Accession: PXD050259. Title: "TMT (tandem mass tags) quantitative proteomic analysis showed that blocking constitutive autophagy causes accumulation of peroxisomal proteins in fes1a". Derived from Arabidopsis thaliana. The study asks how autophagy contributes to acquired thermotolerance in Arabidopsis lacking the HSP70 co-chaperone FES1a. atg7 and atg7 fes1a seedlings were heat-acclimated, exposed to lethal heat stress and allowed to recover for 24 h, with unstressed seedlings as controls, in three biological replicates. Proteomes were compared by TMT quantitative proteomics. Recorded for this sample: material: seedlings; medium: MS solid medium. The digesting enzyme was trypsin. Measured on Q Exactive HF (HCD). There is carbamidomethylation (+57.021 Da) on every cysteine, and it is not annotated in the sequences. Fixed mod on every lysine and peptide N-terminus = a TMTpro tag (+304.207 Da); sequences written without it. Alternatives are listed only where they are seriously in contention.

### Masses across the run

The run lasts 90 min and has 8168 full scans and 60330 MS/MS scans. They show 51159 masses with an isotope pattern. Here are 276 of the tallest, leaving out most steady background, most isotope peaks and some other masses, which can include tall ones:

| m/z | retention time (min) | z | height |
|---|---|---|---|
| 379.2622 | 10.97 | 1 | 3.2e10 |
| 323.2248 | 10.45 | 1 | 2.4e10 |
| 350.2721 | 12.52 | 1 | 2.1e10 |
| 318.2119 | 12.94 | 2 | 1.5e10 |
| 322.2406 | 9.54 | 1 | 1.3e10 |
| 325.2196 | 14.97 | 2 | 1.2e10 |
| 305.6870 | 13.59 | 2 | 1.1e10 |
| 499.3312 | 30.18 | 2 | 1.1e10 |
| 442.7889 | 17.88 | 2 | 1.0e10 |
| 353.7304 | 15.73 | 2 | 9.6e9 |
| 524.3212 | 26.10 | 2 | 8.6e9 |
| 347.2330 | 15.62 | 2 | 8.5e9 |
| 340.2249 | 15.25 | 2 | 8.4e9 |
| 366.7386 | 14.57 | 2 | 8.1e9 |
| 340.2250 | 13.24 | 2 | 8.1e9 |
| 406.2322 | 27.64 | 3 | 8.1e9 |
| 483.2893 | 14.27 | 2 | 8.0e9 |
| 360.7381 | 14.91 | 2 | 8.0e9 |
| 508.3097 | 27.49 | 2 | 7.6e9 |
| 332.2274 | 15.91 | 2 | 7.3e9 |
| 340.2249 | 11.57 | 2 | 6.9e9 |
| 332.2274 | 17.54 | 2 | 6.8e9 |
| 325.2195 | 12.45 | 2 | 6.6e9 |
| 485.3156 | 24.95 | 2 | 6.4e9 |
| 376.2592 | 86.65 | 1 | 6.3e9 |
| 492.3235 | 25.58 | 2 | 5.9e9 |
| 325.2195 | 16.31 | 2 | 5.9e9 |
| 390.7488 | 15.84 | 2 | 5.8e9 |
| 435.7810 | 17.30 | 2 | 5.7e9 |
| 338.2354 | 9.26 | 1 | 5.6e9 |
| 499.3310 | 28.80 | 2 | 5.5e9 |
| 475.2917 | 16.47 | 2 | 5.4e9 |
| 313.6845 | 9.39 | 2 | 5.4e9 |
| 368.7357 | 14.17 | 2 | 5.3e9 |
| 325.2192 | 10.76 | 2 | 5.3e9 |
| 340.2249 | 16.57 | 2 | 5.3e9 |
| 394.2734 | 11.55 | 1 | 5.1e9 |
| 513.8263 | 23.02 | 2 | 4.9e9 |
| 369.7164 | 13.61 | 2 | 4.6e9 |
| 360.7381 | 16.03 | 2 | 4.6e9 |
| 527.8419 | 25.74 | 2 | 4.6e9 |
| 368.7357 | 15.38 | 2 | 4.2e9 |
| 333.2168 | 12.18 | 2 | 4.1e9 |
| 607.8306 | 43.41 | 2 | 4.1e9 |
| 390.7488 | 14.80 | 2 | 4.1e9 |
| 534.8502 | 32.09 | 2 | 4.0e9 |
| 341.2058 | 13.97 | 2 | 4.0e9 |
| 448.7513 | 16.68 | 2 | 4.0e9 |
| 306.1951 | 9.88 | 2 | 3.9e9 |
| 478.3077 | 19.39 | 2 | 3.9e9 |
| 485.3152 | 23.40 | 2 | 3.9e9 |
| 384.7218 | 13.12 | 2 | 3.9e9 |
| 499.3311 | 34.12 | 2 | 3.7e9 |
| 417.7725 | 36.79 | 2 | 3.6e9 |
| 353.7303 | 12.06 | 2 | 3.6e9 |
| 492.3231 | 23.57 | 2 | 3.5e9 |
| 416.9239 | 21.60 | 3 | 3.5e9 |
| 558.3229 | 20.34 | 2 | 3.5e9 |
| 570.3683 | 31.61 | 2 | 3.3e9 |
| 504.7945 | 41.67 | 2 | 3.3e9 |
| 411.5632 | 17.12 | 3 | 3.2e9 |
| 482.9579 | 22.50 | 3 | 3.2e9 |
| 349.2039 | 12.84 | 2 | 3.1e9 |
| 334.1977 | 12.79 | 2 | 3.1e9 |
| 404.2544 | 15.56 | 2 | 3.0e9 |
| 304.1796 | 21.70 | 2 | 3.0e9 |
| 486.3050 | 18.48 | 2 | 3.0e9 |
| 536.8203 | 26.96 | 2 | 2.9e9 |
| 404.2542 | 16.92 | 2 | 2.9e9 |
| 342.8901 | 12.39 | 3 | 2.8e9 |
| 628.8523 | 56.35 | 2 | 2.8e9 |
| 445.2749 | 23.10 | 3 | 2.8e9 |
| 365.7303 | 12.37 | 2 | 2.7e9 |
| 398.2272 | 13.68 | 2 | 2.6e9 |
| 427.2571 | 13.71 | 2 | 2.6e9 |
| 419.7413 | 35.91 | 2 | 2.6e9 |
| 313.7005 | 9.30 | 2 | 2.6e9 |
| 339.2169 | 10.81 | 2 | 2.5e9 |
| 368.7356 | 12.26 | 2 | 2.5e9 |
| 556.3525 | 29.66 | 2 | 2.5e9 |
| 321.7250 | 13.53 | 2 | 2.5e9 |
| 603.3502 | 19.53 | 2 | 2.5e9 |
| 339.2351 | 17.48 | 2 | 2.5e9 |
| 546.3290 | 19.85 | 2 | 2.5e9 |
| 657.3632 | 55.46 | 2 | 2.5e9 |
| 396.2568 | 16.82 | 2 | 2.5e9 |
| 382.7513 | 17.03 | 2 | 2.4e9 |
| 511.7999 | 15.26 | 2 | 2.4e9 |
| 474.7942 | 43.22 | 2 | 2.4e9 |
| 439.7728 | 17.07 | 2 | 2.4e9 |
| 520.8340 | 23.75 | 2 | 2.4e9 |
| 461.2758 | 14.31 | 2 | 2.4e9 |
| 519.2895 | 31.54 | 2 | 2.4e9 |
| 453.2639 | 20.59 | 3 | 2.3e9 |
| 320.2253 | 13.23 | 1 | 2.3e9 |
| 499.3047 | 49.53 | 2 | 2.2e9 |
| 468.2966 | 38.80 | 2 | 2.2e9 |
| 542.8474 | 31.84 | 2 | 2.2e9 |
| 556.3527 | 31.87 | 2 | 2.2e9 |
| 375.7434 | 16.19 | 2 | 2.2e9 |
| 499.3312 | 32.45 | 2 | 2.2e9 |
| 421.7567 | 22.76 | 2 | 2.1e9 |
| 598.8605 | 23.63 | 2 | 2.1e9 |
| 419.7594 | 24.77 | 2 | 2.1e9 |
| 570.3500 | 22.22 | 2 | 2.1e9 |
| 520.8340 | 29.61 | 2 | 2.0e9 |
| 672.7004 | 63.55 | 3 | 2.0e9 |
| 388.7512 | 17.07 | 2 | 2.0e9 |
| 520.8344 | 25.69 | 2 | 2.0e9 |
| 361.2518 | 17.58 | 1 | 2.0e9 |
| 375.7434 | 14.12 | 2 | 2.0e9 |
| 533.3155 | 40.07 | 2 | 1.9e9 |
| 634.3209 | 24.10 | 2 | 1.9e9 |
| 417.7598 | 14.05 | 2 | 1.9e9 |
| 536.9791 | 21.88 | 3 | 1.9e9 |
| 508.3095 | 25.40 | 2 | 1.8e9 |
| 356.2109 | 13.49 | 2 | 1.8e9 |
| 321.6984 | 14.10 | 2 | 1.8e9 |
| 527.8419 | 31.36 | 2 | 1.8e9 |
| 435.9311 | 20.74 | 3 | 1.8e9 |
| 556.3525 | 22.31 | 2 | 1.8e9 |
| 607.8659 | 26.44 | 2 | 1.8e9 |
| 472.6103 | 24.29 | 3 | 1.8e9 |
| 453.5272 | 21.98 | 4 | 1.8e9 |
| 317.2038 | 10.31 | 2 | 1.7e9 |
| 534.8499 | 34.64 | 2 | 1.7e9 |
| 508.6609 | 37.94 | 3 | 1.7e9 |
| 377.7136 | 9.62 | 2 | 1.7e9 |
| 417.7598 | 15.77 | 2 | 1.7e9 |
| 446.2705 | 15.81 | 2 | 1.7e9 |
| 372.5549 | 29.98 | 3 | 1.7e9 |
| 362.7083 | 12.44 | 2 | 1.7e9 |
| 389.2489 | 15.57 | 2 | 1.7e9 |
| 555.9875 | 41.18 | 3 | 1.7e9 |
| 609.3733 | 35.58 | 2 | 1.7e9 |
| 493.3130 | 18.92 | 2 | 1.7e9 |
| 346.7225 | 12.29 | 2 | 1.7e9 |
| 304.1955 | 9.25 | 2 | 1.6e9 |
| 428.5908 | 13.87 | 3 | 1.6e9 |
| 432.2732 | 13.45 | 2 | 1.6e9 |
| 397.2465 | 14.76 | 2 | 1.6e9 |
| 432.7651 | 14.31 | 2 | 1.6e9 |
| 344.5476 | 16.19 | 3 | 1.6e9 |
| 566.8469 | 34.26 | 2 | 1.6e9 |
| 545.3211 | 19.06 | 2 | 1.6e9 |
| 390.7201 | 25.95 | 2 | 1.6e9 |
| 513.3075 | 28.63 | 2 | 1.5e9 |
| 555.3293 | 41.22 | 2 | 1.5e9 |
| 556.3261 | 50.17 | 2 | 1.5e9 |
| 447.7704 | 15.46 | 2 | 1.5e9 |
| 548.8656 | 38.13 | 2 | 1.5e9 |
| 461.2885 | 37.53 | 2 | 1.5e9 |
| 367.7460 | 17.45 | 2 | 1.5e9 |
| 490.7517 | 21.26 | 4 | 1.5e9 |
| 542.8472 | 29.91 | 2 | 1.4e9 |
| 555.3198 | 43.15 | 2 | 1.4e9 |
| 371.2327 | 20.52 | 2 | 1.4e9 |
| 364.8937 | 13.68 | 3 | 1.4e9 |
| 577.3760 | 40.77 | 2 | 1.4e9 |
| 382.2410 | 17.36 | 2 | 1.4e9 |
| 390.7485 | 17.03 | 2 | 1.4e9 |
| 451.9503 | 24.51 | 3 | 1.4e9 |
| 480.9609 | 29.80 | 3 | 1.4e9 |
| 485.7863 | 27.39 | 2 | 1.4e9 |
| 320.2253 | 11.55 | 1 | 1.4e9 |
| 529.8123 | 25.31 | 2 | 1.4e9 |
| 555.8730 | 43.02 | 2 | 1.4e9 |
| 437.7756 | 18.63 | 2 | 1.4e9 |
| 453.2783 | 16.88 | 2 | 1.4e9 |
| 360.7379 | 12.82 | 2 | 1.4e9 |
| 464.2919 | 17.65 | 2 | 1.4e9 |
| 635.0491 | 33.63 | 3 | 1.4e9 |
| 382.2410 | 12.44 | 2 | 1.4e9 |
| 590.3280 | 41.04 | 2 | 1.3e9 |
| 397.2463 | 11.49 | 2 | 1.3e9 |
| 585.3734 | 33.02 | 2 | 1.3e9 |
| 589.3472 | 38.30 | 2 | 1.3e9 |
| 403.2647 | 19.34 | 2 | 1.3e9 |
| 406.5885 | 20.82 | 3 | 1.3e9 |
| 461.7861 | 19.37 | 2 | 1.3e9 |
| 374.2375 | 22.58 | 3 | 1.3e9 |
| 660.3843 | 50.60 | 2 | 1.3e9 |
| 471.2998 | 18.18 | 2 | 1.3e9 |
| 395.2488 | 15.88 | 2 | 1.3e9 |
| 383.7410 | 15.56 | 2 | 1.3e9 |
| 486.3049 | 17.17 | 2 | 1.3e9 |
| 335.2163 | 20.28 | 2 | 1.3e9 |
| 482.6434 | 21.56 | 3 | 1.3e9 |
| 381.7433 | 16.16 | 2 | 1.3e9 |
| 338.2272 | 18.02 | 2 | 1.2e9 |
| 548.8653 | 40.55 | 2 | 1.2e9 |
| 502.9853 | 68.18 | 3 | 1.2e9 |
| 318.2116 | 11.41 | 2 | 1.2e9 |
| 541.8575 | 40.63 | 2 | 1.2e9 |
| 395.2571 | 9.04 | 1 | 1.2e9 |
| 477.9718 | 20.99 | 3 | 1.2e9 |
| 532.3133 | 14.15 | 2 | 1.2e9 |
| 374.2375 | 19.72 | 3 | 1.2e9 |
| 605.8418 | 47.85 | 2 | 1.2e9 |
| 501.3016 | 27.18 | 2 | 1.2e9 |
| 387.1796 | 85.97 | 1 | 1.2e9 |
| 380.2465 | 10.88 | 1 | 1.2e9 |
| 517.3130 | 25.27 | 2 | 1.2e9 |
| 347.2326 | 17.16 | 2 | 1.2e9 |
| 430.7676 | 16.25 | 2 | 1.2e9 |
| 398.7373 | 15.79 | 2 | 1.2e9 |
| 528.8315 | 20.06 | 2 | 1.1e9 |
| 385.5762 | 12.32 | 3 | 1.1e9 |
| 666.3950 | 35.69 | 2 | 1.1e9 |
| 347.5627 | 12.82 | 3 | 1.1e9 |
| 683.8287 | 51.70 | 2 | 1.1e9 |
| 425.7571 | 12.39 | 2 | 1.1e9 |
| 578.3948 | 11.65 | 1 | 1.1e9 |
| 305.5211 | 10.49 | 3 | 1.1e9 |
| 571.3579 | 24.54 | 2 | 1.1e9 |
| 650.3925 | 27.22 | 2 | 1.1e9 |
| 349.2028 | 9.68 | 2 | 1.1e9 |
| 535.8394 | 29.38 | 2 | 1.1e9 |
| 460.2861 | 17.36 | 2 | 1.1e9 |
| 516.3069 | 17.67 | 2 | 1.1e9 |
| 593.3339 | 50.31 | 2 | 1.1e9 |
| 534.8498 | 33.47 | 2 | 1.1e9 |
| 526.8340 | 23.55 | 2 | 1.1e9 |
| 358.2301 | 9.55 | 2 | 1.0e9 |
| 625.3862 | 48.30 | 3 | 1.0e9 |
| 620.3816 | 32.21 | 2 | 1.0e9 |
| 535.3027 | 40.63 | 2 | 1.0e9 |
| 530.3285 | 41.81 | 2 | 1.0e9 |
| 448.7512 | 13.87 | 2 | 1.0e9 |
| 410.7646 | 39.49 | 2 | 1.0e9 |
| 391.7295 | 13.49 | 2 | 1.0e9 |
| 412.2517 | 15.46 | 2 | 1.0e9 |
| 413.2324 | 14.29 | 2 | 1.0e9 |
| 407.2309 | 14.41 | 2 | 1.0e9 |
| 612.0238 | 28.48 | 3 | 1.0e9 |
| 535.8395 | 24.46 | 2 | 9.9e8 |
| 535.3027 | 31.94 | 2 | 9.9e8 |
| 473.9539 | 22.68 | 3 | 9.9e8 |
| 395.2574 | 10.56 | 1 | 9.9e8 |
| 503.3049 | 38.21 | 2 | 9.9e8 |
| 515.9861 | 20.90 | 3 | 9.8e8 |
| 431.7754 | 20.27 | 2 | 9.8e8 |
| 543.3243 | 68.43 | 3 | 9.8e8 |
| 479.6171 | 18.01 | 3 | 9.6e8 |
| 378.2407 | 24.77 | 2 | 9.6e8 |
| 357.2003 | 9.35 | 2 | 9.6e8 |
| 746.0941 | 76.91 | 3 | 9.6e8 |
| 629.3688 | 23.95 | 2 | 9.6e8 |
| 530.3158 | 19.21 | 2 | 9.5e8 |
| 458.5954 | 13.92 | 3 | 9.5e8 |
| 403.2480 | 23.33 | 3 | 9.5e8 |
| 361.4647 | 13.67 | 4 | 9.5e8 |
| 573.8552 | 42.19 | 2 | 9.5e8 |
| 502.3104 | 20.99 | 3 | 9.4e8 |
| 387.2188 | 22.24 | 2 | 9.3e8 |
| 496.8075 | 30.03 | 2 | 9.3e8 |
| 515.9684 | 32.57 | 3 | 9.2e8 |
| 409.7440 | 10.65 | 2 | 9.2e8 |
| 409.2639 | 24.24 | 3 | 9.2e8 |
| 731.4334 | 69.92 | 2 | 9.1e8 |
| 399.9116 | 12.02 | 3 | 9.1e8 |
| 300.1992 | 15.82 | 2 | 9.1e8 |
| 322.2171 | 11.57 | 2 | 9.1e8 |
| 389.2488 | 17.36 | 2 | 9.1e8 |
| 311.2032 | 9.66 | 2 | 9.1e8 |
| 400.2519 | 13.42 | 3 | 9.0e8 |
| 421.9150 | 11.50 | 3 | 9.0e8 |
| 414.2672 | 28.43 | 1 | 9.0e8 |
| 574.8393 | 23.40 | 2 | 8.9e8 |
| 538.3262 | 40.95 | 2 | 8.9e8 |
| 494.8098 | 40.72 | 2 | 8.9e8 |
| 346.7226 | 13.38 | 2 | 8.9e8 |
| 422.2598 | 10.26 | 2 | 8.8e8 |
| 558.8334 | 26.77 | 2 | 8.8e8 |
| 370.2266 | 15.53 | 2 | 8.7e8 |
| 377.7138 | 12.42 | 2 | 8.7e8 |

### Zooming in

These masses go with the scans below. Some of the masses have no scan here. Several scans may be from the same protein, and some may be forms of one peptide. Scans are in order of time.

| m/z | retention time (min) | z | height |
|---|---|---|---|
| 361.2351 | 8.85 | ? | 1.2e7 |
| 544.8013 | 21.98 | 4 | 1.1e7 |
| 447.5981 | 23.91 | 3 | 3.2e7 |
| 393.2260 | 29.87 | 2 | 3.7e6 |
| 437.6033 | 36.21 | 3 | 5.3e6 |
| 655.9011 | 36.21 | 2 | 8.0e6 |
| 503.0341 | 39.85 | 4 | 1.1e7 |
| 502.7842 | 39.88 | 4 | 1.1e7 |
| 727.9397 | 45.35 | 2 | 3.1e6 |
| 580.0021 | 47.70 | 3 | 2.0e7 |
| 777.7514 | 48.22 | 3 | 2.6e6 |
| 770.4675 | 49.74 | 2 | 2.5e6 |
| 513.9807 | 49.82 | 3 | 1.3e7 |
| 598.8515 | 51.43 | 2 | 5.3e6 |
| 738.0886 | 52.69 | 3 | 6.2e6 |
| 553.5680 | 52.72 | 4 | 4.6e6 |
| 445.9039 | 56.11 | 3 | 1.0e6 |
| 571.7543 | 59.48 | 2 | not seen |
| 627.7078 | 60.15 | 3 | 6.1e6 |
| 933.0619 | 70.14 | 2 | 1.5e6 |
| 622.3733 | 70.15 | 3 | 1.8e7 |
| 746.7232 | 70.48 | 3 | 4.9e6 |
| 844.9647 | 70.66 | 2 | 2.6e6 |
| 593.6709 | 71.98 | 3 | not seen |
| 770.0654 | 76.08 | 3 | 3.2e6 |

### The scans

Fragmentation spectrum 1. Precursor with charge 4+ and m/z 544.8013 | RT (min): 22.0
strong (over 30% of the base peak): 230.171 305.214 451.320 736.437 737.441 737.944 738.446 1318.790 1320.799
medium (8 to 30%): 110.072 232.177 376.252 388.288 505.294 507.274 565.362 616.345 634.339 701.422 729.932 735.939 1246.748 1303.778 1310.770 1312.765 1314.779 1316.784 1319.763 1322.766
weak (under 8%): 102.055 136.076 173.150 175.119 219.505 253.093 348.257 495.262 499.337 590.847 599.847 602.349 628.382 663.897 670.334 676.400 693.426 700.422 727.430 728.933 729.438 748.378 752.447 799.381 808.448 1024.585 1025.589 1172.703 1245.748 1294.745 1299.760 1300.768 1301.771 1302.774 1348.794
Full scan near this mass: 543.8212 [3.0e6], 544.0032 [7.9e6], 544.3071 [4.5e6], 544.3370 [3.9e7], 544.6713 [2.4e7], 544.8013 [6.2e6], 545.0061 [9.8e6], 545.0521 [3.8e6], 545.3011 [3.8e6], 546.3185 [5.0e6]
Likeliest peptide: SDYEKHDQNK
Confidence in the match: probable, 90%
Source protein: Acetate/butyrate--CoA ligase AAE7, peroxisomal (AAE7, Q8VZF1)
Matched peaks:
| m/z | ion |
|---|---|
| 102.055 | immonium E |
| 110.072 | immonium H |
| 136.076 | immonium Y |
| 305.214 | cleaved tag |
| 451.320 | y1 |
| 495.262 | b7^3+ |
| 507.274 | b2 |
| 565.362 | y2 |
| 616.345 | b5^2+ |
| 670.334 | b3 |
| 676.400 | y3-NH3 |
| 693.426 | y3 |
| 799.381 | b4 |
| 808.448 | y4 |

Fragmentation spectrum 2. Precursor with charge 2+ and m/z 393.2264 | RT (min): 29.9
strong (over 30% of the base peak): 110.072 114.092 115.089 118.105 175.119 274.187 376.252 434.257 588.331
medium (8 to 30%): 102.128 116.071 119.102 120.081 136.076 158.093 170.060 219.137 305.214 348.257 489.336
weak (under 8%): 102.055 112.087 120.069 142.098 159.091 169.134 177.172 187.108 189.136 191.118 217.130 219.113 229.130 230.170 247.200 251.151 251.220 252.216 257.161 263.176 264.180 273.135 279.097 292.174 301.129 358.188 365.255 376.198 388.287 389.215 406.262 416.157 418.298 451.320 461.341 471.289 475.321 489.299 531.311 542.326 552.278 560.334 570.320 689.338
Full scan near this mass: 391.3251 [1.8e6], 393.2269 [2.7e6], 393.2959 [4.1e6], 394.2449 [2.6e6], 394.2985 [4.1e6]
Likeliest peptide: no peptide assigned

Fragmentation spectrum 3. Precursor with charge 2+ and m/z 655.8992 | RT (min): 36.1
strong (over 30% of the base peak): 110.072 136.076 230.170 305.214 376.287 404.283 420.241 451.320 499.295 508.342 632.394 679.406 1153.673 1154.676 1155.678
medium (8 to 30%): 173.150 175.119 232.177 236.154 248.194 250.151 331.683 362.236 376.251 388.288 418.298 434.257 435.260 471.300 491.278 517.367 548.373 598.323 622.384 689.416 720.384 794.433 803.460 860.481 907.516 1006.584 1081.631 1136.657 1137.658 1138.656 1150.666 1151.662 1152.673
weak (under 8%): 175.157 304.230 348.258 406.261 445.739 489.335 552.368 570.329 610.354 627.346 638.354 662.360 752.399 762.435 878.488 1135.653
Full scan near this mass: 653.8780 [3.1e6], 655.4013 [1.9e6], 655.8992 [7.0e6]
Likeliest peptide: VIDGNGK
Confidence in the match: probable, 90%
Source protein: Dihydrolipoyl dehydrogenase 2, chloroplastic (LPD2, F4JLP5)
Matched peaks:
| m/z | ion |
|---|---|
| 305.214 | cleaved tag |
| 376.287 | a1 |
| 404.283 | b1 |
| 451.320 | y1 |
| 508.342 | y2 |
| 517.367 | b2 |
| 622.384 | y3 |
| 632.394 | b3 |
| 679.406 | y4 |
| 689.416 | b4 |
| 794.433 | y5 |
| 803.460 | b5 |
| 860.481 | b6 |
| 907.516 | y6 |

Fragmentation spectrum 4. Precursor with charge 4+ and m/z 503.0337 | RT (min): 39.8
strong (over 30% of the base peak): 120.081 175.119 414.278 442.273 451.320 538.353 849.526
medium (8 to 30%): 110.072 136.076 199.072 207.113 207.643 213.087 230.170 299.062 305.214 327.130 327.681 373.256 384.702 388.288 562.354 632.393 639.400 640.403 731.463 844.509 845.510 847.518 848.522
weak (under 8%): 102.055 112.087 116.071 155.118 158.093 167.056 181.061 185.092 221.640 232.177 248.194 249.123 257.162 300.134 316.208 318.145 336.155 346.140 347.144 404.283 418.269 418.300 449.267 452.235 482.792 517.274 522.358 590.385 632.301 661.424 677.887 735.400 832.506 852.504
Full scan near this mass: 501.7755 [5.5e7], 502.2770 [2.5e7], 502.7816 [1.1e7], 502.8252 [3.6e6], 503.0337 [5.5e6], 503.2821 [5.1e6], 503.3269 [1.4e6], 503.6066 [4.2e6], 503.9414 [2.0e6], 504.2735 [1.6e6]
Likeliest peptide: HPDNYIEIKDR at M+1
Confidence in the match: secure, 99%
Source protein: Acetate/butyrate--CoA ligase AAE7, peroxisomal (AAE7, Q8VZF1)
Matched peaks:
| m/z | ion |
|---|---|
| 102.055 | immonium E |
| 110.072 | immonium H |
| 112.087 | immonium R-NH3 |
| 136.076 | immonium Y |
| 158.093 | y1-NH3 |
| 175.119 | y1 |
| 221.640 | b1^2+ |
| 305.214 | cleaved tag |
| 327.130 | internal PDN |
| 327.681 | b3^2+ |
| 384.702 | b4^2+ |
| 414.278 | a1 |
| 418.269 | y4^2+ |
| 442.273 | b1 |
| 482.792 | y5^2+ |
| 661.424 | internal IKD |
| 677.887 | y8^2+ |
| 735.400 | y9^2+ |

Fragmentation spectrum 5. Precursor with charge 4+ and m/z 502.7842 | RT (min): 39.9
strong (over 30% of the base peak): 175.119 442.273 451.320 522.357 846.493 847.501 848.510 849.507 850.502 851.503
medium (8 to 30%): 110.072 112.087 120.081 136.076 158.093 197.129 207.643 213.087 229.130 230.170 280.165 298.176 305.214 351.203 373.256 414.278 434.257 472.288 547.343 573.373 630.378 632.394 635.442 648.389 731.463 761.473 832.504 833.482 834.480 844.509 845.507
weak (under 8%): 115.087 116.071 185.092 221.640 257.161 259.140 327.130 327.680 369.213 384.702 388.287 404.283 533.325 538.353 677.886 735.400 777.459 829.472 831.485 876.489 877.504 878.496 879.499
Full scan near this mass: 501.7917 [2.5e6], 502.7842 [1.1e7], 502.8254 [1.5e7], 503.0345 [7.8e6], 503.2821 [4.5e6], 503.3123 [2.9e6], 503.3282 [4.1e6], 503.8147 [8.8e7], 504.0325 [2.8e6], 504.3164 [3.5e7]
Likeliest peptide: HPDNYIEIKDR
Confidence in the match: secure, 98%
Source protein: Acetate/butyrate--CoA ligase AAE7, peroxisomal (AAE7, Q8VZF1)
Matched peaks:
| m/z | ion |
|---|---|
| 110.072 | immonium H |
| 112.087 | immonium R-NH3 |
| 136.076 | immonium Y |
| 158.093 | y1-NH3 |
| 175.119 | y1 |
| 221.640 | b1^2+ |
| 305.214 | cleaved tag |
| 327.130 | internal PDN |
| 327.680 | b3^2+ |
| 384.702 | b4^2+ |
| 414.278 | a1 |
| 442.273 | b1 |
| 677.886 | y8^2+ |
| 735.400 | y9^2+ |

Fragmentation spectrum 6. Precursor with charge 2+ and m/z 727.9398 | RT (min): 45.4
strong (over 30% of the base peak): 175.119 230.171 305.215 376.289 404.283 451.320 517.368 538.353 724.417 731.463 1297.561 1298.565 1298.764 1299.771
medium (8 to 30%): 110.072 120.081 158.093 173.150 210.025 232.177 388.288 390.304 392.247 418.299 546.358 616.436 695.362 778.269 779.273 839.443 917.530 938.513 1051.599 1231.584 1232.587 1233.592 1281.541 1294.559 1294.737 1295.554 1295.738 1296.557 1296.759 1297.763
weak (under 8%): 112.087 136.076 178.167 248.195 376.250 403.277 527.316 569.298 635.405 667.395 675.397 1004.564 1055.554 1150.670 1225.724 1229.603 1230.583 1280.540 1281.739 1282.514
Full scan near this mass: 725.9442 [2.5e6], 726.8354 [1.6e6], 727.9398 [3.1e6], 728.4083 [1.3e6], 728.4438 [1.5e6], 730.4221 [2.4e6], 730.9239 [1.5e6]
Likeliest peptide: VIVDGESK
Confidence in the match: secure, 99%
Source protein: SNF1-related protein kinase regulatory subunit beta-1 (KINB1, Q84VQ1)
Matched peaks:
| m/z | ion |
|---|---|
| 305.215 | cleaved tag |
| 376.289 | a1 |
| 404.283 | b1 |
| 451.320 | y1 |
| 517.368 | b2 |
| 538.353 | y2 |
| 616.436 | b3 |
| 667.395 | y3 |
| 724.417 | y4 |
| 731.463 | b4 |
| 839.443 | y5 |
| 917.530 | b6 |
| 938.513 | y6 |
| 1004.564 | b7 |
| 1051.599 | y7 |

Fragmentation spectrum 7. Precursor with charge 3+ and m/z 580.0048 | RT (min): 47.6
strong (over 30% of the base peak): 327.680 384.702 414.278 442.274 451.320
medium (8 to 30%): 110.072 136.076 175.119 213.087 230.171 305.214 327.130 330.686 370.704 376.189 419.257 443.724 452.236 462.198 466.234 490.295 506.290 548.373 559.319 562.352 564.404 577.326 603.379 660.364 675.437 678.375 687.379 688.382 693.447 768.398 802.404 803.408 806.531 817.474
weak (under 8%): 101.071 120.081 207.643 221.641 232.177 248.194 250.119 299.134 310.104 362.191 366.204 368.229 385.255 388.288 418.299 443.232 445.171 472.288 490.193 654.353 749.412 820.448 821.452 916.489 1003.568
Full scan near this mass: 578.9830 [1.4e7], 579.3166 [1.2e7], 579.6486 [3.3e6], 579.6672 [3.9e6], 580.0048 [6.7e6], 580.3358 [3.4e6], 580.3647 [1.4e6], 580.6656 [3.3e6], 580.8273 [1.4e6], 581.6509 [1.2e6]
Likeliest peptide: HPDNYIEIK at M+1
Confidence in the match: probable, 90%
Source protein: Acetate/butyrate--CoA ligase AAE7, peroxisomal (AAE7, Q8VZF1)
Matched peaks:
| m/z | ion |
|---|---|
| 110.072 | immonium H |
| 136.076 | immonium Y |
| 213.087 | internal PD |
| 221.641 | b1^2+ |
| 305.214 | cleaved tag |
| 327.130 | internal PDN |
| 327.680 | b3^2+ |
| 376.189 | b4-NH3^2+ |
| 384.702 | b4^2+ |
| 414.278 | a1 |
| 442.274 | b1 |
| 451.320 | y1 |
| 466.234 | b5^2+ |
| 490.193 | internal PDNY |
| 564.404 | y2 |
| 654.353 | b3 |
| 675.437 | y3-H2O |
| 693.447 | y3 |
| 768.398 | b4 |
| 806.531 | y4 |

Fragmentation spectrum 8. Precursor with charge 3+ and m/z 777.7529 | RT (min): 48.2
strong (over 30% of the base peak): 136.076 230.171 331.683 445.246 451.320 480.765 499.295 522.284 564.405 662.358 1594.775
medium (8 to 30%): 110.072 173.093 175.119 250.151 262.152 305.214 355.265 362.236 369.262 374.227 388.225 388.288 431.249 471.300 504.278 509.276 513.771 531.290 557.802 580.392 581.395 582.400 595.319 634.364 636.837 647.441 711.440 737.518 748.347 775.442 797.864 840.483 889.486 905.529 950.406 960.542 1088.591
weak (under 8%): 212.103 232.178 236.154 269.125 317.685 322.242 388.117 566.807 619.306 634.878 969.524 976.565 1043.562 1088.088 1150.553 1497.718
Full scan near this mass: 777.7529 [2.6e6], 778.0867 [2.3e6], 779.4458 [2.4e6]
Likeliest peptide: KPPSYSISDEDLESR
Confidence in the match: secure, 99%
Source protein: GCN5-related N-acetyltransferase 1, chloroplastic (SNAT2, Q9C666)
Matched peaks:
| m/z | ion |
|---|---|
| 136.076 | immonium Y |
| 175.119 | y1 |
| 262.152 | y2 |
| 305.214 | cleaved tag |
| 369.262 | b1^2+ |
| 504.278 | y4 |
| 619.306 | y5 |
| 634.878 | b6^2+ |
| 737.518 | b1 |
| 748.347 | y6 |
| 797.864 | y14^2+ |
| 950.406 | y8 |

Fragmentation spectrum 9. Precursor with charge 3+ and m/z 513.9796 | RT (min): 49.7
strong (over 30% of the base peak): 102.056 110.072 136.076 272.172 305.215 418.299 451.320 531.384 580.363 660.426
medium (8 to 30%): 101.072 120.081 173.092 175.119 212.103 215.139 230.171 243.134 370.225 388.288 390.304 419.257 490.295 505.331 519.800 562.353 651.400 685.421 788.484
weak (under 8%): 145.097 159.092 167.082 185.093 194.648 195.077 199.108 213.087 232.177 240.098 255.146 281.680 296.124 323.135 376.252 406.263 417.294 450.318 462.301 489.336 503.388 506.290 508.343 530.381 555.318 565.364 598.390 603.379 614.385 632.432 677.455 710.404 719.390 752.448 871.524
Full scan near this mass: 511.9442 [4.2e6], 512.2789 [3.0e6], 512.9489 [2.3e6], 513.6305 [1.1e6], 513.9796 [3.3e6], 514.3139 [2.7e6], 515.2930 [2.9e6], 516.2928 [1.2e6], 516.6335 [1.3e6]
Likeliest peptide: LIEQTAEK
Confidence in the match: secure, 99%
Source protein: Protein FREE1 (FREE1, Q9ASS2)
Matched peaks:
| m/z | ion |
|---|---|
| 101.072 | immonium Q |
| 102.056 | immonium E |
| 145.097 | internal TA-CO |
| 173.092 | internal TA |
| 215.139 | internal IE-CO |
| 243.134 | internal IE |
| 281.680 | y2-H2O^2+ |
| 305.215 | cleaved tag |
| 390.304 | a1 |
| 418.299 | b1 |
| 451.320 | y1 |
| 503.388 | a2 |
| 531.384 | b2 |
| 562.353 | y2-H2O |
| 580.363 | y2 |
| 632.432 | a3 |
| 651.400 | y3 |
| 660.426 | b3 |
| 752.448 | y4 |
| 788.484 | b4 |
| 871.524 | b5-H2O |

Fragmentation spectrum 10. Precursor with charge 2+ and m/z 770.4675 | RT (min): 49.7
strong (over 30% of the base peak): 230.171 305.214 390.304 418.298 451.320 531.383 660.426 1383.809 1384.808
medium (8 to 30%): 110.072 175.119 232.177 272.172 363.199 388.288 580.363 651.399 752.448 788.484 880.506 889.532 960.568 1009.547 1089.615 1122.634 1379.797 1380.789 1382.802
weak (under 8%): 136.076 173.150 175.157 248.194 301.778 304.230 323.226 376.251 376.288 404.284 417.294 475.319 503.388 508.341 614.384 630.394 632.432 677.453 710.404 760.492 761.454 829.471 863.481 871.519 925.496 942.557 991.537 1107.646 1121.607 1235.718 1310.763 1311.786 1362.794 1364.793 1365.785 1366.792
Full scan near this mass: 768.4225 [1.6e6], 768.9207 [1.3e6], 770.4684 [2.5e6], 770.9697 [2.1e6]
The same neutral mass as scan 9, in a different charge state and at about the same time. The peaks in common include scan 9's b1, b2, b3, b4, y1, y2, y3 and y4.
Likeliest peptide: LIEQTAEK
Confidence in the match: secure, 99%
Source protein: Protein FREE1 (FREE1, Q9ASS2)
Matched peaks:
| m/z | ion |
|---|---|
| 305.214 | cleaved tag |
| 390.304 | a1 |
| 418.298 | b1 |
| 451.320 | y1 |
| 503.388 | a2 |
| 531.383 | b2 |
| 580.363 | y2 |
| 632.432 | a3 |
| 651.399 | y3 |
| 660.426 | b3 |
| 752.448 | y4 |
| 760.492 | a4 |
| 761.454 | precursor-H2O^2+ |
| 788.484 | b4 |
| 863.481 | y5-NH3 |
| 871.519 | b5-H2O |
| 880.506 | y5 |
| 889.532 | b5 |
| 942.557 | b6-H2O |
| 960.568 | b6 |
| 991.537 | y6-H2O |
| 1009.547 | y6 |
| 1089.615 | b7 |
| 1122.634 | y7 |

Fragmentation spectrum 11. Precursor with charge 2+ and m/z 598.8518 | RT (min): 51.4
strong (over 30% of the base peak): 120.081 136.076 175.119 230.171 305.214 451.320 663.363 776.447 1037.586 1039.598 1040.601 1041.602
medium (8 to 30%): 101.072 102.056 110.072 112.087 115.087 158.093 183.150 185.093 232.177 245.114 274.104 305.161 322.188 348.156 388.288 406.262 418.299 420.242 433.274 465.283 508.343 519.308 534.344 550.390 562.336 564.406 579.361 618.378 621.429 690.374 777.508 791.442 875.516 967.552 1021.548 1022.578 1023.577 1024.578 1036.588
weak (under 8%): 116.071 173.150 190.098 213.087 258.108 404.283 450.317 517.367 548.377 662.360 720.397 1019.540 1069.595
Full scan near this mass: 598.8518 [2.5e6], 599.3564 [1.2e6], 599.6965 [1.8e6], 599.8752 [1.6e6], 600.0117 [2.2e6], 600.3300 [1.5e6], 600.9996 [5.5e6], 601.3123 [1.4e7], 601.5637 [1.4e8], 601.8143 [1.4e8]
Likeliest peptide: TAGEIVFR
Confidence in the match: secure, 99%
Source protein: Acetate/butyrate--CoA ligase AAE7, peroxisomal (AAE7, Q8VZF1)
Matched peaks:
| m/z | ion |
|---|---|
| 102.056 | immonium E |
| 112.087 | immonium R-NH3 |
| 120.081 | immonium F |
| 158.093 | y1-NH3 |
| 175.119 | y1 |
| 258.108 | internal AGE |
| 305.161 | y2-NH3 |
| 305.214 | cleaved tag |
| 322.188 | y2 |
| 406.262 | b1 |
| 534.344 | y4 |
| 663.363 | b4 |
| 720.397 | y6 |
| 776.447 | b5 |
| 791.442 | y7 |
| 875.516 | b6 |
| 1022.578 | b7 |

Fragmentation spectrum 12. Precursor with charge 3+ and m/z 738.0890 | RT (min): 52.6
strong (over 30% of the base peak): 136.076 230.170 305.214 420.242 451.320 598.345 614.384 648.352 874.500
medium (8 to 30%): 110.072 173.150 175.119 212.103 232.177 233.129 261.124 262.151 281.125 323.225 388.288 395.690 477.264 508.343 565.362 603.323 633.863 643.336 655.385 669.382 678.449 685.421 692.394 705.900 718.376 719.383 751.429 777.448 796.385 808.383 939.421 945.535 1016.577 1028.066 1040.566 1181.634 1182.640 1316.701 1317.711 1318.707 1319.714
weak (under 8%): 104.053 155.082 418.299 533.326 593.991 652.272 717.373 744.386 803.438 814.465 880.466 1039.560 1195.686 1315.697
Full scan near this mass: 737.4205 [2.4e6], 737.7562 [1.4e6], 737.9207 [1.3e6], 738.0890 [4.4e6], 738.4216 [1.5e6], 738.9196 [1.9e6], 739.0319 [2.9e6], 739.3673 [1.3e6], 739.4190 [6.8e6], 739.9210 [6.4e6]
Likeliest peptide: DLDKDAAPYYK at M+1
Confidence in the match: secure, 99%
Source protein: Protein transport protein SEC23 F (SEC23F, Q8VXX0) (or a close relative)
Matched peaks:
| m/z | ion |
|---|---|
| 136.076 | immonium Y |
| 233.129 | internal PY-CO |
| 261.124 | internal PY |
| 305.214 | cleaved tag |
| 420.242 | b1 |
| 451.320 | y1 |
| 533.326 | b2 |
| 598.345 | b5^2+ |
| 614.384 | y2 |
| 633.863 | b6^2+ |
| 648.352 | b3 |
| 669.382 | b7^2+ |
| 777.448 | y3 |
| 874.500 | y4 |
| 945.535 | y5 |
| 1016.577 | y6 |
| 1195.686 | b5 |

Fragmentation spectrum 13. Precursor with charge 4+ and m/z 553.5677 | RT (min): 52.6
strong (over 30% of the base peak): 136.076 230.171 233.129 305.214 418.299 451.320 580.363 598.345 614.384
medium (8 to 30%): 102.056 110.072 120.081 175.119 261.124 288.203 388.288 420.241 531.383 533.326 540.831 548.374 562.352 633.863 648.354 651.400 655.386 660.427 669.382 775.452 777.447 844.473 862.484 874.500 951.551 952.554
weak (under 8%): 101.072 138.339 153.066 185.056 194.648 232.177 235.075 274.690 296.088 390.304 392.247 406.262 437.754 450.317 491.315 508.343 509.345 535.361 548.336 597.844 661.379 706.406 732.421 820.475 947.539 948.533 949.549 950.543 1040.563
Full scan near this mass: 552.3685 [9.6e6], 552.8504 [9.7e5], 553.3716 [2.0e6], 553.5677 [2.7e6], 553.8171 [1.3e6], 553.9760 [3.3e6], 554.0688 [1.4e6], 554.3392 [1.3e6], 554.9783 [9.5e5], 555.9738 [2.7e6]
Likeliest peptide: DLDKDAAPYYK
Confidence in the match: secure, 99%
Source protein: Protein transport protein SEC23 F (SEC23F, Q8VXX0) (or a close relative)
Matched peaks:
| m/z | ion |
|---|---|
| 136.076 | immonium Y |
| 305.214 | cleaved tag |
| 392.247 | a1 |
| 420.241 | b1 |
| 437.754 | y4^2+ |
| 451.320 | y1 |
| 533.326 | b2 |
| 540.831 | b4^2+ |
| 598.345 | b5^2+ |
| 614.384 | y2 |
| 633.863 | b6^2+ |
| 648.354 | b3 |
| 669.382 | b7^2+ |
| 777.447 | y3 |
| 874.500 | y4 |
Probably co-isolated: LLEDSM(+15.99)AEK [z=3] - b2 531.383, y2 580.363, y3 651.400, b3 660.427, b4 775.452, b5 862.484

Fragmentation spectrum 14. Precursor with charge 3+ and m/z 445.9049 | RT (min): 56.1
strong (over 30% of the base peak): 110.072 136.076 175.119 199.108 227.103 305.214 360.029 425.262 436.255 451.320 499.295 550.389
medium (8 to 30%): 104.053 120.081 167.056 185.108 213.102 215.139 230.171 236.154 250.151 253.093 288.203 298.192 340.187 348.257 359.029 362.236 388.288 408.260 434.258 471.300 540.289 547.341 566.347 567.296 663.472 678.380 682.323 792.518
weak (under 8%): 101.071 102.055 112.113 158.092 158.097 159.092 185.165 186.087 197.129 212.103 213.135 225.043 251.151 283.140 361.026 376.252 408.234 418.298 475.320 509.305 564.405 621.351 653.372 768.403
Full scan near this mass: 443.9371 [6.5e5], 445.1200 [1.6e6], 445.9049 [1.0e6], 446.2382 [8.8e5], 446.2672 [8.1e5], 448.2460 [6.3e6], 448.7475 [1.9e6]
Likeliest peptide: MMDLDHLR at M+1
Confidence in the match: secure, 99%
Source protein: Uncharacterized protein T15F17.i (T15F17.i, Q9LKT2)
Matched peaks:
| m/z | ion |
|---|---|
| 104.053 | immonium M |
| 110.072 | immonium H |
| 158.092 | y1-NH3 |
| 175.119 | y1 |
| 213.135 | y3^2+ |
| 288.203 | y2 |
| 305.214 | cleaved tag |
| 408.234 | y3-NH3 |
| 408.260 | a1 |
| 425.262 | y3 |
| 436.255 | b1 |
| 540.289 | y4 |
| 567.296 | b2 |
| 653.372 | y5 |
| 682.323 | b3 |
| 768.403 | y6 |

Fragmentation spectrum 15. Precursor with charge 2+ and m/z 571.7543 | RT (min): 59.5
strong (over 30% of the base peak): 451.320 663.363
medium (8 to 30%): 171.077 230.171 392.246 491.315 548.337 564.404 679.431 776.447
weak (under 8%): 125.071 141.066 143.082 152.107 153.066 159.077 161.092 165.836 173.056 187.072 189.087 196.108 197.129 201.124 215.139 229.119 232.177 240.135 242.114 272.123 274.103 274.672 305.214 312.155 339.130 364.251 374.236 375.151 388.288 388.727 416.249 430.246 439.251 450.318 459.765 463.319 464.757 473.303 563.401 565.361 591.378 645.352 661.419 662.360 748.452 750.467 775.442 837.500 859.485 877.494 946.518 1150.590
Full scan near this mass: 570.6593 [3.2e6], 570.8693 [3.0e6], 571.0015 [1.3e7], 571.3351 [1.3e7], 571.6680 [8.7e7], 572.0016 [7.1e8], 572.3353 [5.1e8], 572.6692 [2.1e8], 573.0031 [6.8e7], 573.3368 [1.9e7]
Likeliest peptide: unassigned
Part of the spectrum fits: SVGDLTSADLK [z=3] - y1 451.320, b2 491.315, b3 548.337, y2 564.404, b4 663.363, y3 679.431, y4 750.467, b5 776.447, y5 837.500, b6 877.494, b9 1150.590

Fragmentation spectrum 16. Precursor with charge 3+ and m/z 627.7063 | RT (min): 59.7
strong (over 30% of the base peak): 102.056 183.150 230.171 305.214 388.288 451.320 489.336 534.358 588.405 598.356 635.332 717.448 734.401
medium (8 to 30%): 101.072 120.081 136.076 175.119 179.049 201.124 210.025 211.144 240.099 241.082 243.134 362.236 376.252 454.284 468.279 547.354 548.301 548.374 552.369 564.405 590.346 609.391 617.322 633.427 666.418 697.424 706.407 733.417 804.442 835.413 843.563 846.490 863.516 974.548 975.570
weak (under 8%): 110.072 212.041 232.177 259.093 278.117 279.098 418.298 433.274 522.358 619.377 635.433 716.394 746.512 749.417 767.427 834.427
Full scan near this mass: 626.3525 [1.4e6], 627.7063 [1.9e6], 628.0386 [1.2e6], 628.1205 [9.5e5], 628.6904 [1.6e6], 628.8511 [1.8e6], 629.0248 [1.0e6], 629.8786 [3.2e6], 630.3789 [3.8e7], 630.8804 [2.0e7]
Likeliest peptide: ALVEEQPLVM(+15.99)K
Confidence in the match: secure, 99%
Source protein: Protein EXORDIUM-like 2 (EXL2, Q9FE06)
Matched peaks:
| m/z | ion |
|---|---|
| 101.072 | immonium Q |
| 102.056 | immonium E |
| 305.214 | cleaved tag |
| 376.252 | b1 |
| 451.320 | y1 |
| 454.284 | y5^2+ |
| 489.336 | b2 |
| 534.358 | y2-CH4SO |
| 588.405 | b3 |
| 598.356 | y2 |
| 633.427 | y3-CH4SO |
| 697.424 | y3 |
| 717.448 | b4 |
| 746.512 | y4-CH4SO |
| 843.563 | y5-CH4SO |
| 846.490 | b5 |
| 974.548 | b6 |

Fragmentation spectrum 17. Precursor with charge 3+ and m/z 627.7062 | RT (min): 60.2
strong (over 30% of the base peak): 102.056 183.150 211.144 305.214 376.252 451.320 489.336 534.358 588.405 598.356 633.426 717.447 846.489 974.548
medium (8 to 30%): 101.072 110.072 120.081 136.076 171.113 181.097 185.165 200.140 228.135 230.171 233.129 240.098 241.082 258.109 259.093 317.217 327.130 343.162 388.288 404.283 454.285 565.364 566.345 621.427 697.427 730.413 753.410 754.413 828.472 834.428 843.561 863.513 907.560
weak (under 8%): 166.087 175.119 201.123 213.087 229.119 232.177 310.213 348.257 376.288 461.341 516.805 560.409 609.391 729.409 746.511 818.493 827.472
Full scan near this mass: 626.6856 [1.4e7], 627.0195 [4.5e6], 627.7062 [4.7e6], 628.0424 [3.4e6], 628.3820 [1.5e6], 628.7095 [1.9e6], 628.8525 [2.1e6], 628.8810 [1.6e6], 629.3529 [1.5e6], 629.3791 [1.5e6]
The same precursor as scan 16. The peaks in common include that scan's b3, b4, b5, b6, y1, y2, y3 and y5^2+.
Likeliest peptide: ALVEEQPLVM(+15.99)K
Confidence in the match: secure, 99%
Source protein: Protein EXORDIUM-like 2 (EXL2, Q9FE06)
Matched peaks:
| m/z | ion |
|---|---|
| 101.072 | immonium Q |
| 102.056 | immonium E |
| 183.150 | internal PL-CO |
| 201.123 | internal VE-CO |
| 211.144 | internal PL |
| 229.119 | internal VE |
| 240.098 | internal EQ-H2O |
| 241.082 | internal EE-H2O |
| 258.109 | internal EQ |
| 259.093 | internal EE |
| 305.214 | cleaved tag |
| 310.213 | internal PLV |
| 348.257 | a1 |
| 376.252 | b1 |
| 451.320 | y1 |
| 454.285 | y5^2+ |
| 461.341 | a2 |
| 489.336 | b2 |
| 534.358 | y2-CH4SO |
| 560.409 | a3 |
| 588.405 | b3 |
| 598.356 | y2 |
| 633.426 | y3-CH4SO |
| 697.427 | y3 |
| 717.447 | b4 |
| 746.511 | y4-CH4SO |
| 818.493 | a5 |
| 828.472 | b5-H2O |
| 843.561 | y5-CH4SO |
| 846.489 | b5 |
| 907.560 | y5 |
| 974.548 | b6 |

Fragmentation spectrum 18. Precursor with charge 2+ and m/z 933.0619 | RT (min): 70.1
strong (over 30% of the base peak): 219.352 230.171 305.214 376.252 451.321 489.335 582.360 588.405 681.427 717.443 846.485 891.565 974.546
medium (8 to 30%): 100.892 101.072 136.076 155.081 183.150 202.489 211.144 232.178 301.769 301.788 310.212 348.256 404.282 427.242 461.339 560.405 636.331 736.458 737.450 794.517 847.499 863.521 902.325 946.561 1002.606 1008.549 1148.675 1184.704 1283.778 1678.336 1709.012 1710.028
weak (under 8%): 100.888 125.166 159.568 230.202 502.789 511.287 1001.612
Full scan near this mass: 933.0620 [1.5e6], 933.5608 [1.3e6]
Relative to scan 17, the neutral mass is about 15.99 Da lighter. Shared peaks include that scan's b1, b2, b3, b4, b5, b6 and y1. Moved by the same mass: that scan's y2 to 582.360, y3 to 681.427, y5 to 891.565.
Likeliest peptide: ALVEEQPLVMK
Confidence in the match: secure, 99%
Source protein: Protein EXORDIUM-like 2 (EXL2, Q9FE06)
Matched peaks:
| m/z | ion |
|---|---|
| 101.072 | immonium Q |
| 183.150 | internal PL-CO |
| 211.144 | internal PL |
| 305.214 | cleaved tag |
| 310.212 | internal PLV |
| 348.256 | a1 |
| 376.252 | b1 |
| 451.321 | y1 |
| 461.339 | a2 |
| 489.335 | b2 |
| 560.405 | a3 |
| 582.360 | y2 |
| 588.405 | b3 |
| 681.427 | y3 |
| 717.443 | b4 |
| 794.517 | y4 |
| 846.485 | b5 |
| 891.565 | y5 |
| 974.546 | b6 |
| 1002.606 | y6-NH3 |
| 1148.675 | y7 |

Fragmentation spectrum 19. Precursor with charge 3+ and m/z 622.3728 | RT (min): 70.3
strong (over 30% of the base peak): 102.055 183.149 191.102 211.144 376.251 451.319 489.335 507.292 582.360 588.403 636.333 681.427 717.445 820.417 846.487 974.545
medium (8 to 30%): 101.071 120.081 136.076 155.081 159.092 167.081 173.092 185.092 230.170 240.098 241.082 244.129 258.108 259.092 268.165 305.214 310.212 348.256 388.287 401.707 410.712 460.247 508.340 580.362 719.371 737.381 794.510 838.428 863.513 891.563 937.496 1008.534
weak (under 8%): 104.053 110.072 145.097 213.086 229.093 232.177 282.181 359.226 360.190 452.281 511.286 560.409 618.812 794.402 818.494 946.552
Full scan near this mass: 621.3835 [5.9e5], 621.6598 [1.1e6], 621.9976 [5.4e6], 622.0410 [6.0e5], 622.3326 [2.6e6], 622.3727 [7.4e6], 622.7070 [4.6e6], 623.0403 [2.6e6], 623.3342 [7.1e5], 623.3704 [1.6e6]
The same neutral mass as scan 18, at another charge and at about the same time. Recurring here: scan 18's b4, b5, b6, y1, y2, y3, y4 and y5.
Likeliest peptide: ALVEEQPLVMK
Confidence in the match: secure, 99%
Source protein: Protein EXORDIUM-like 2 (EXL2, Q9FE06)
Matched peaks:
| m/z | ion |
|---|---|
| 101.071 | immonium Q |
| 102.055 | immonium E |
| 104.053 | immonium M |
| 183.149 | internal PL-CO |
| 211.144 | internal PL |
| 240.098 | internal EQ-H2O |
| 241.082 | internal EE-H2O |
| 258.108 | internal EQ |
| 259.092 | internal EE |
| 305.214 | cleaved tag |
| 310.212 | internal PLV |
| 348.256 | a1 |
| 376.251 | b1 |
| 451.319 | y1 |
| 489.335 | b2 |
| 560.409 | a3 |
| 582.360 | y2 |
| 588.403 | b3 |
| 681.427 | y3 |
| 717.445 | b4 |
| 794.510 | y4 |
| 818.494 | a5 |
| 846.487 | b5 |
| 891.563 | y5 |
| 946.552 | a6 |
| 974.545 | b6 |

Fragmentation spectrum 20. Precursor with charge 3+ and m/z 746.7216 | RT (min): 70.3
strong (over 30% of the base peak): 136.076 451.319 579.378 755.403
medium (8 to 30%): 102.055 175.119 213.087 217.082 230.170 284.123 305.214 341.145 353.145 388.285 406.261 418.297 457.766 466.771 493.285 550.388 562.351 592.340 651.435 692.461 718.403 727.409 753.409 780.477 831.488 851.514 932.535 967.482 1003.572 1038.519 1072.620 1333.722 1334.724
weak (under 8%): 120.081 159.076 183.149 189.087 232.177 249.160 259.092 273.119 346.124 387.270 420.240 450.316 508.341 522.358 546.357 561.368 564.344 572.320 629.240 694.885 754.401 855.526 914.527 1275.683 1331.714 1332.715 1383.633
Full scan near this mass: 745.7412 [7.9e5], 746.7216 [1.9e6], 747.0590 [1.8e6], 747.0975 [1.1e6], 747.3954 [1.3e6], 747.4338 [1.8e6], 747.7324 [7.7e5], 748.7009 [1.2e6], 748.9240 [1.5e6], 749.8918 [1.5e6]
Likeliest peptide: TWYPDASEEYIQK
Confidence in the match: secure, 99%
Source protein: Inositol polyphosphate multikinase alpha (IPK2a, Q9LY23)
Matched peaks:
| m/z | ion |
|---|---|
| 102.055 | immonium E |
| 136.076 | immonium Y |
| 159.076 | internal AS |
| 189.087 | internal SE-CO |
| 213.087 | internal PD |
| 217.082 | internal SE |
| 259.092 | internal EE |
| 284.123 | internal PDA |
| 305.214 | cleaved tag |
| 346.124 | internal SEE |
| 406.261 | b1 |
| 451.319 | y1 |
| 561.368 | y2-H2O |
| 562.351 | y2-NH3 |
| 564.344 | a2 |
| 579.378 | y2 |
| 592.340 | b2 |
| 629.240 | internal PDASEE |
| 692.461 | y3 |
| 727.409 | a3 |
| 755.403 | b3 |
| 855.526 | y4 |
| 967.482 | b5 |
| 1038.519 | b6 |
| 1383.633 | b9 |
Probably co-isolated: IQGDLTATGNIAETVK [z=3] - b2 546.357, y2 550.388, y3 651.435, b4 718.403, y4 780.477, b5 831.488, y5 851.514, b6 932.535, b7 1003.572, b10 1275.683

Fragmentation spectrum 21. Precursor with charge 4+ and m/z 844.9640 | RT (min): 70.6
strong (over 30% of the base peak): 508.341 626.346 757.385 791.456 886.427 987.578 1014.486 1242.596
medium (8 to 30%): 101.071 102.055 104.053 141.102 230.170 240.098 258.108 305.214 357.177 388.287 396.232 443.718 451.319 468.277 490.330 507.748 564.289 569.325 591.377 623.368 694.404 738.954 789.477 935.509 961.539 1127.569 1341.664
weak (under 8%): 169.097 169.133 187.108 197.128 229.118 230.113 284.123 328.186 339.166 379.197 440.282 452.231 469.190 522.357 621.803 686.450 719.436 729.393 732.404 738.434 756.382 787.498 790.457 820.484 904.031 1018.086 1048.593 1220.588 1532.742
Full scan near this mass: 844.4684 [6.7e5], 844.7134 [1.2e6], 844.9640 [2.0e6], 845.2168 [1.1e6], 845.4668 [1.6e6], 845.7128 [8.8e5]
Likeliest peptide: YTGMEQLDVIDTQTGKPVPADGK at M+1
Confidence in the match: secure, 99%
Source protein: Acetate/butyrate--CoA ligase AAE7, peroxisomal (AAE7, Q8VZF1)
Matched peaks:
| m/z | ion |
|---|---|
| 101.071 | immonium Q |
| 102.055 | immonium E |
| 104.053 | immonium M |
| 141.102 | internal PA-CO |
| 169.097 | internal PA |
| 169.133 | internal PV-CO |
| 197.128 | internal PV |
| 229.118 | internal LD |
| 230.113 | internal TQ |
| 240.098 | internal EQ-H2O |
| 258.108 | internal EQ |
| 284.123 | internal PAD |
| 305.214 | cleaved tag |
| 328.186 | internal LDV |
| 357.177 | internal QLD |
| 396.232 | y5^2+ |
| 440.282 | a1 |
| 451.319 | y1 |
| 468.277 | b1 |
| 490.330 | y2-H2O |
| 508.341 | y2 |
| 569.325 | b2 |
| 591.377 | internal TGK |
| 623.368 | y3 |
| 626.346 | b3 |
| 686.450 | internal GKPV |
| 694.404 | y4 |
| 719.436 | internal QTGK |
| 729.393 | a4 |
| 738.954 | y9^2+ |
| 757.385 | b4 |
| 789.477 | y10^2+ |
| 791.456 | y5 |
| 886.427 | b5 |
| 904.031 | y12^2+ |
| 961.539 | y13^2+ |
| 987.578 | y7 |
| 1014.486 | b6 |
| 1018.086 | y14^2+ |
| 1127.569 | b7 |
| 1242.596 | b8 |
| 1341.664 | b9 |

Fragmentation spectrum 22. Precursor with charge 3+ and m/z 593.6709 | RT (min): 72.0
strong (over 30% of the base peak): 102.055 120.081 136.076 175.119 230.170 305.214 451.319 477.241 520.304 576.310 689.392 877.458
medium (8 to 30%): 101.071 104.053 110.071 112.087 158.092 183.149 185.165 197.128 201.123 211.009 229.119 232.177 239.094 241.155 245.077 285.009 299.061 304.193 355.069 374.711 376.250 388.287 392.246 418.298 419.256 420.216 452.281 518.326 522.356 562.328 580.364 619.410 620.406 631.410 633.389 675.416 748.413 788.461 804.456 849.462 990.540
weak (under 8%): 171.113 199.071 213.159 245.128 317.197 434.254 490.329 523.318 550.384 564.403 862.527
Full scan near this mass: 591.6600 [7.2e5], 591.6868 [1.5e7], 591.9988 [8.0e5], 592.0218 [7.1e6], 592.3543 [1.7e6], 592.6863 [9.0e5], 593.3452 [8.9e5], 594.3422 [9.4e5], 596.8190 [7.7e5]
Likeliest peptide: not identified

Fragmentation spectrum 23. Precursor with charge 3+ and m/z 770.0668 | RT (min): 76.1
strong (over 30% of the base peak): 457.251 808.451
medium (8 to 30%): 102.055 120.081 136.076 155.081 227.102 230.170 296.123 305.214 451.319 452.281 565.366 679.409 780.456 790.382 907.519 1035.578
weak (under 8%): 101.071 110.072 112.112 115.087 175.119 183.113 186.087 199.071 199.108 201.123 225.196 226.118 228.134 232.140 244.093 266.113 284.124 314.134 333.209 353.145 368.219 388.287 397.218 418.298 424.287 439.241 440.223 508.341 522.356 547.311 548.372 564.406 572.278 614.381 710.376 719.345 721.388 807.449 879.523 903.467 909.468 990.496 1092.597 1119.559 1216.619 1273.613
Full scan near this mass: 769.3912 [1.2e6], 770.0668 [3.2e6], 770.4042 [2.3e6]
Likeliest peptide: FLNEVQGPESIAFDPQGR
Confidence in the match: secure, 99%
Source protein: Protein STRICTOSIDINE SYNTHASE-LIKE 3 (SSL3, Q8VWF6)
Matched peaks:
| m/z | ion |
|---|---|
| 101.071 | immonium Q |
| 102.055 | immonium E |
| 120.081 | immonium F |
| 155.081 | internal GP |
| 175.119 | y1 |
| 183.113 | internal SI-H2O |
| 186.087 | internal QG |
| 199.108 | internal PE-CO |
| 201.123 | internal SI |
| 226.118 | internal PQ |
| 227.102 | internal PE |
| 228.134 | internal LN |
| 232.140 | y2 |
| 244.093 | internal NE |
| 266.113 | internal GPE-H2O |
| 284.124 | internal GPE |
| 296.123 | internal PES-H2O |
| 305.214 | cleaved tag |
| 314.134 | internal PES |
| 424.287 | a1 |
| 439.241 | y4-H2O |
| 440.223 | y4-NH3 |
| 452.281 | b1 |
| 457.251 | y4 |
| 565.366 | b2 |
| 572.278 | y5 |
| 679.409 | b3 |
| 719.345 | y6 |
| 780.456 | a4 |
| 790.382 | y7 |
| 808.451 | b4 |
| 879.523 | a5 |
| 903.467 | y8 |
| 907.519 | b5 |
| 990.496 | y9 |
| 1035.578 | b6 |
| 1092.597 | b7 |
| 1273.613 | y12 |

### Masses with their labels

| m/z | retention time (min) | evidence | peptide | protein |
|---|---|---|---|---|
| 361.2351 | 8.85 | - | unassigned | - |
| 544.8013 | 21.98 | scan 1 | SDYEKHDQNK | AAE7 |
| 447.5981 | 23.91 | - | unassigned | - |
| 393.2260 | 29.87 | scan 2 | unassigned | - |
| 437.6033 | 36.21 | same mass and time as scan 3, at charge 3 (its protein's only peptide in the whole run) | VIDGNGK | LPD2 (rests on one peptide) |
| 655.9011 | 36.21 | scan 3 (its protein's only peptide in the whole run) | VIDGNGK | LPD2 (rests on one peptide) |
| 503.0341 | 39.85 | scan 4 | HPDNYIEIKDR at M+1 | AAE7 |
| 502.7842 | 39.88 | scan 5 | HPDNYIEIKDR | AAE7 |
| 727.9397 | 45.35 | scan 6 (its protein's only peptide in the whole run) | VIVDGESK | KINB1 (rests on one peptide) |
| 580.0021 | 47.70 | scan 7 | HPDNYIEIK at M+1 | AAE7 |
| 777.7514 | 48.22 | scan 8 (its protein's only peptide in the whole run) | KPPSYSISDEDLESR | SNAT2 (rests on one peptide) |
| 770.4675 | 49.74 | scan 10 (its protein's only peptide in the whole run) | LIEQTAEK | FREE1 (rests on one peptide) |
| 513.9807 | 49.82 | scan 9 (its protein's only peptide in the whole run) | LIEQTAEK | FREE1 (rests on one peptide) |
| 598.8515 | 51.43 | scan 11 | TAGEIVFR | AAE7 |
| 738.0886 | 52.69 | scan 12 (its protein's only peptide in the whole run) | DLDKDAAPYYK at M+1 | SEC23F (or a close relative) (rests on one peptide) |
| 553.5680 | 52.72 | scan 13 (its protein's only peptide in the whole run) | DLDKDAAPYYK | SEC23F (or a close relative) (rests on one peptide) |
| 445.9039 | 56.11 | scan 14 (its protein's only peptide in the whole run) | MMDLDHLR at M+1 | T15F17.i (rests on one peptide) |
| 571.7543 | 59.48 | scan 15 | unassigned | - |
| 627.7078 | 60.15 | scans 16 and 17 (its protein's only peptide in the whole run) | ALVEEQPLVM(+15.99)K | EXL2 (rests on one peptide) |
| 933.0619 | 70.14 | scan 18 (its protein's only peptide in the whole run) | ALVEEQPLVMK | EXL2 (rests on one peptide) |
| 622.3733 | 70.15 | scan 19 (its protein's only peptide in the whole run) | ALVEEQPLVMK | EXL2 (rests on one peptide) |
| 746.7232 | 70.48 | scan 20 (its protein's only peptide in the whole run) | TWYPDASEEYIQK | IPK2a (rests on one peptide) |
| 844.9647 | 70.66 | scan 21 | YTGMEQLDVIDTQTGKPVPADGK at M+1 | AAE7 |
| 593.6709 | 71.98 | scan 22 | unassigned | - |
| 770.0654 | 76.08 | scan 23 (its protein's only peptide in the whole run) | FLNEVQGPESIAFDPQGR | SSL3 (rests on one peptide) |

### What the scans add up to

- Scans 1, 4, 5, 7, 11 and 21: 5 peptides of Acetate/butyrate--CoA ligase AAE7, peroxisomal (AAE7, Q8VZF1). These scans cover residues 380-410, 443-453 and 505-514 of its 569 residues.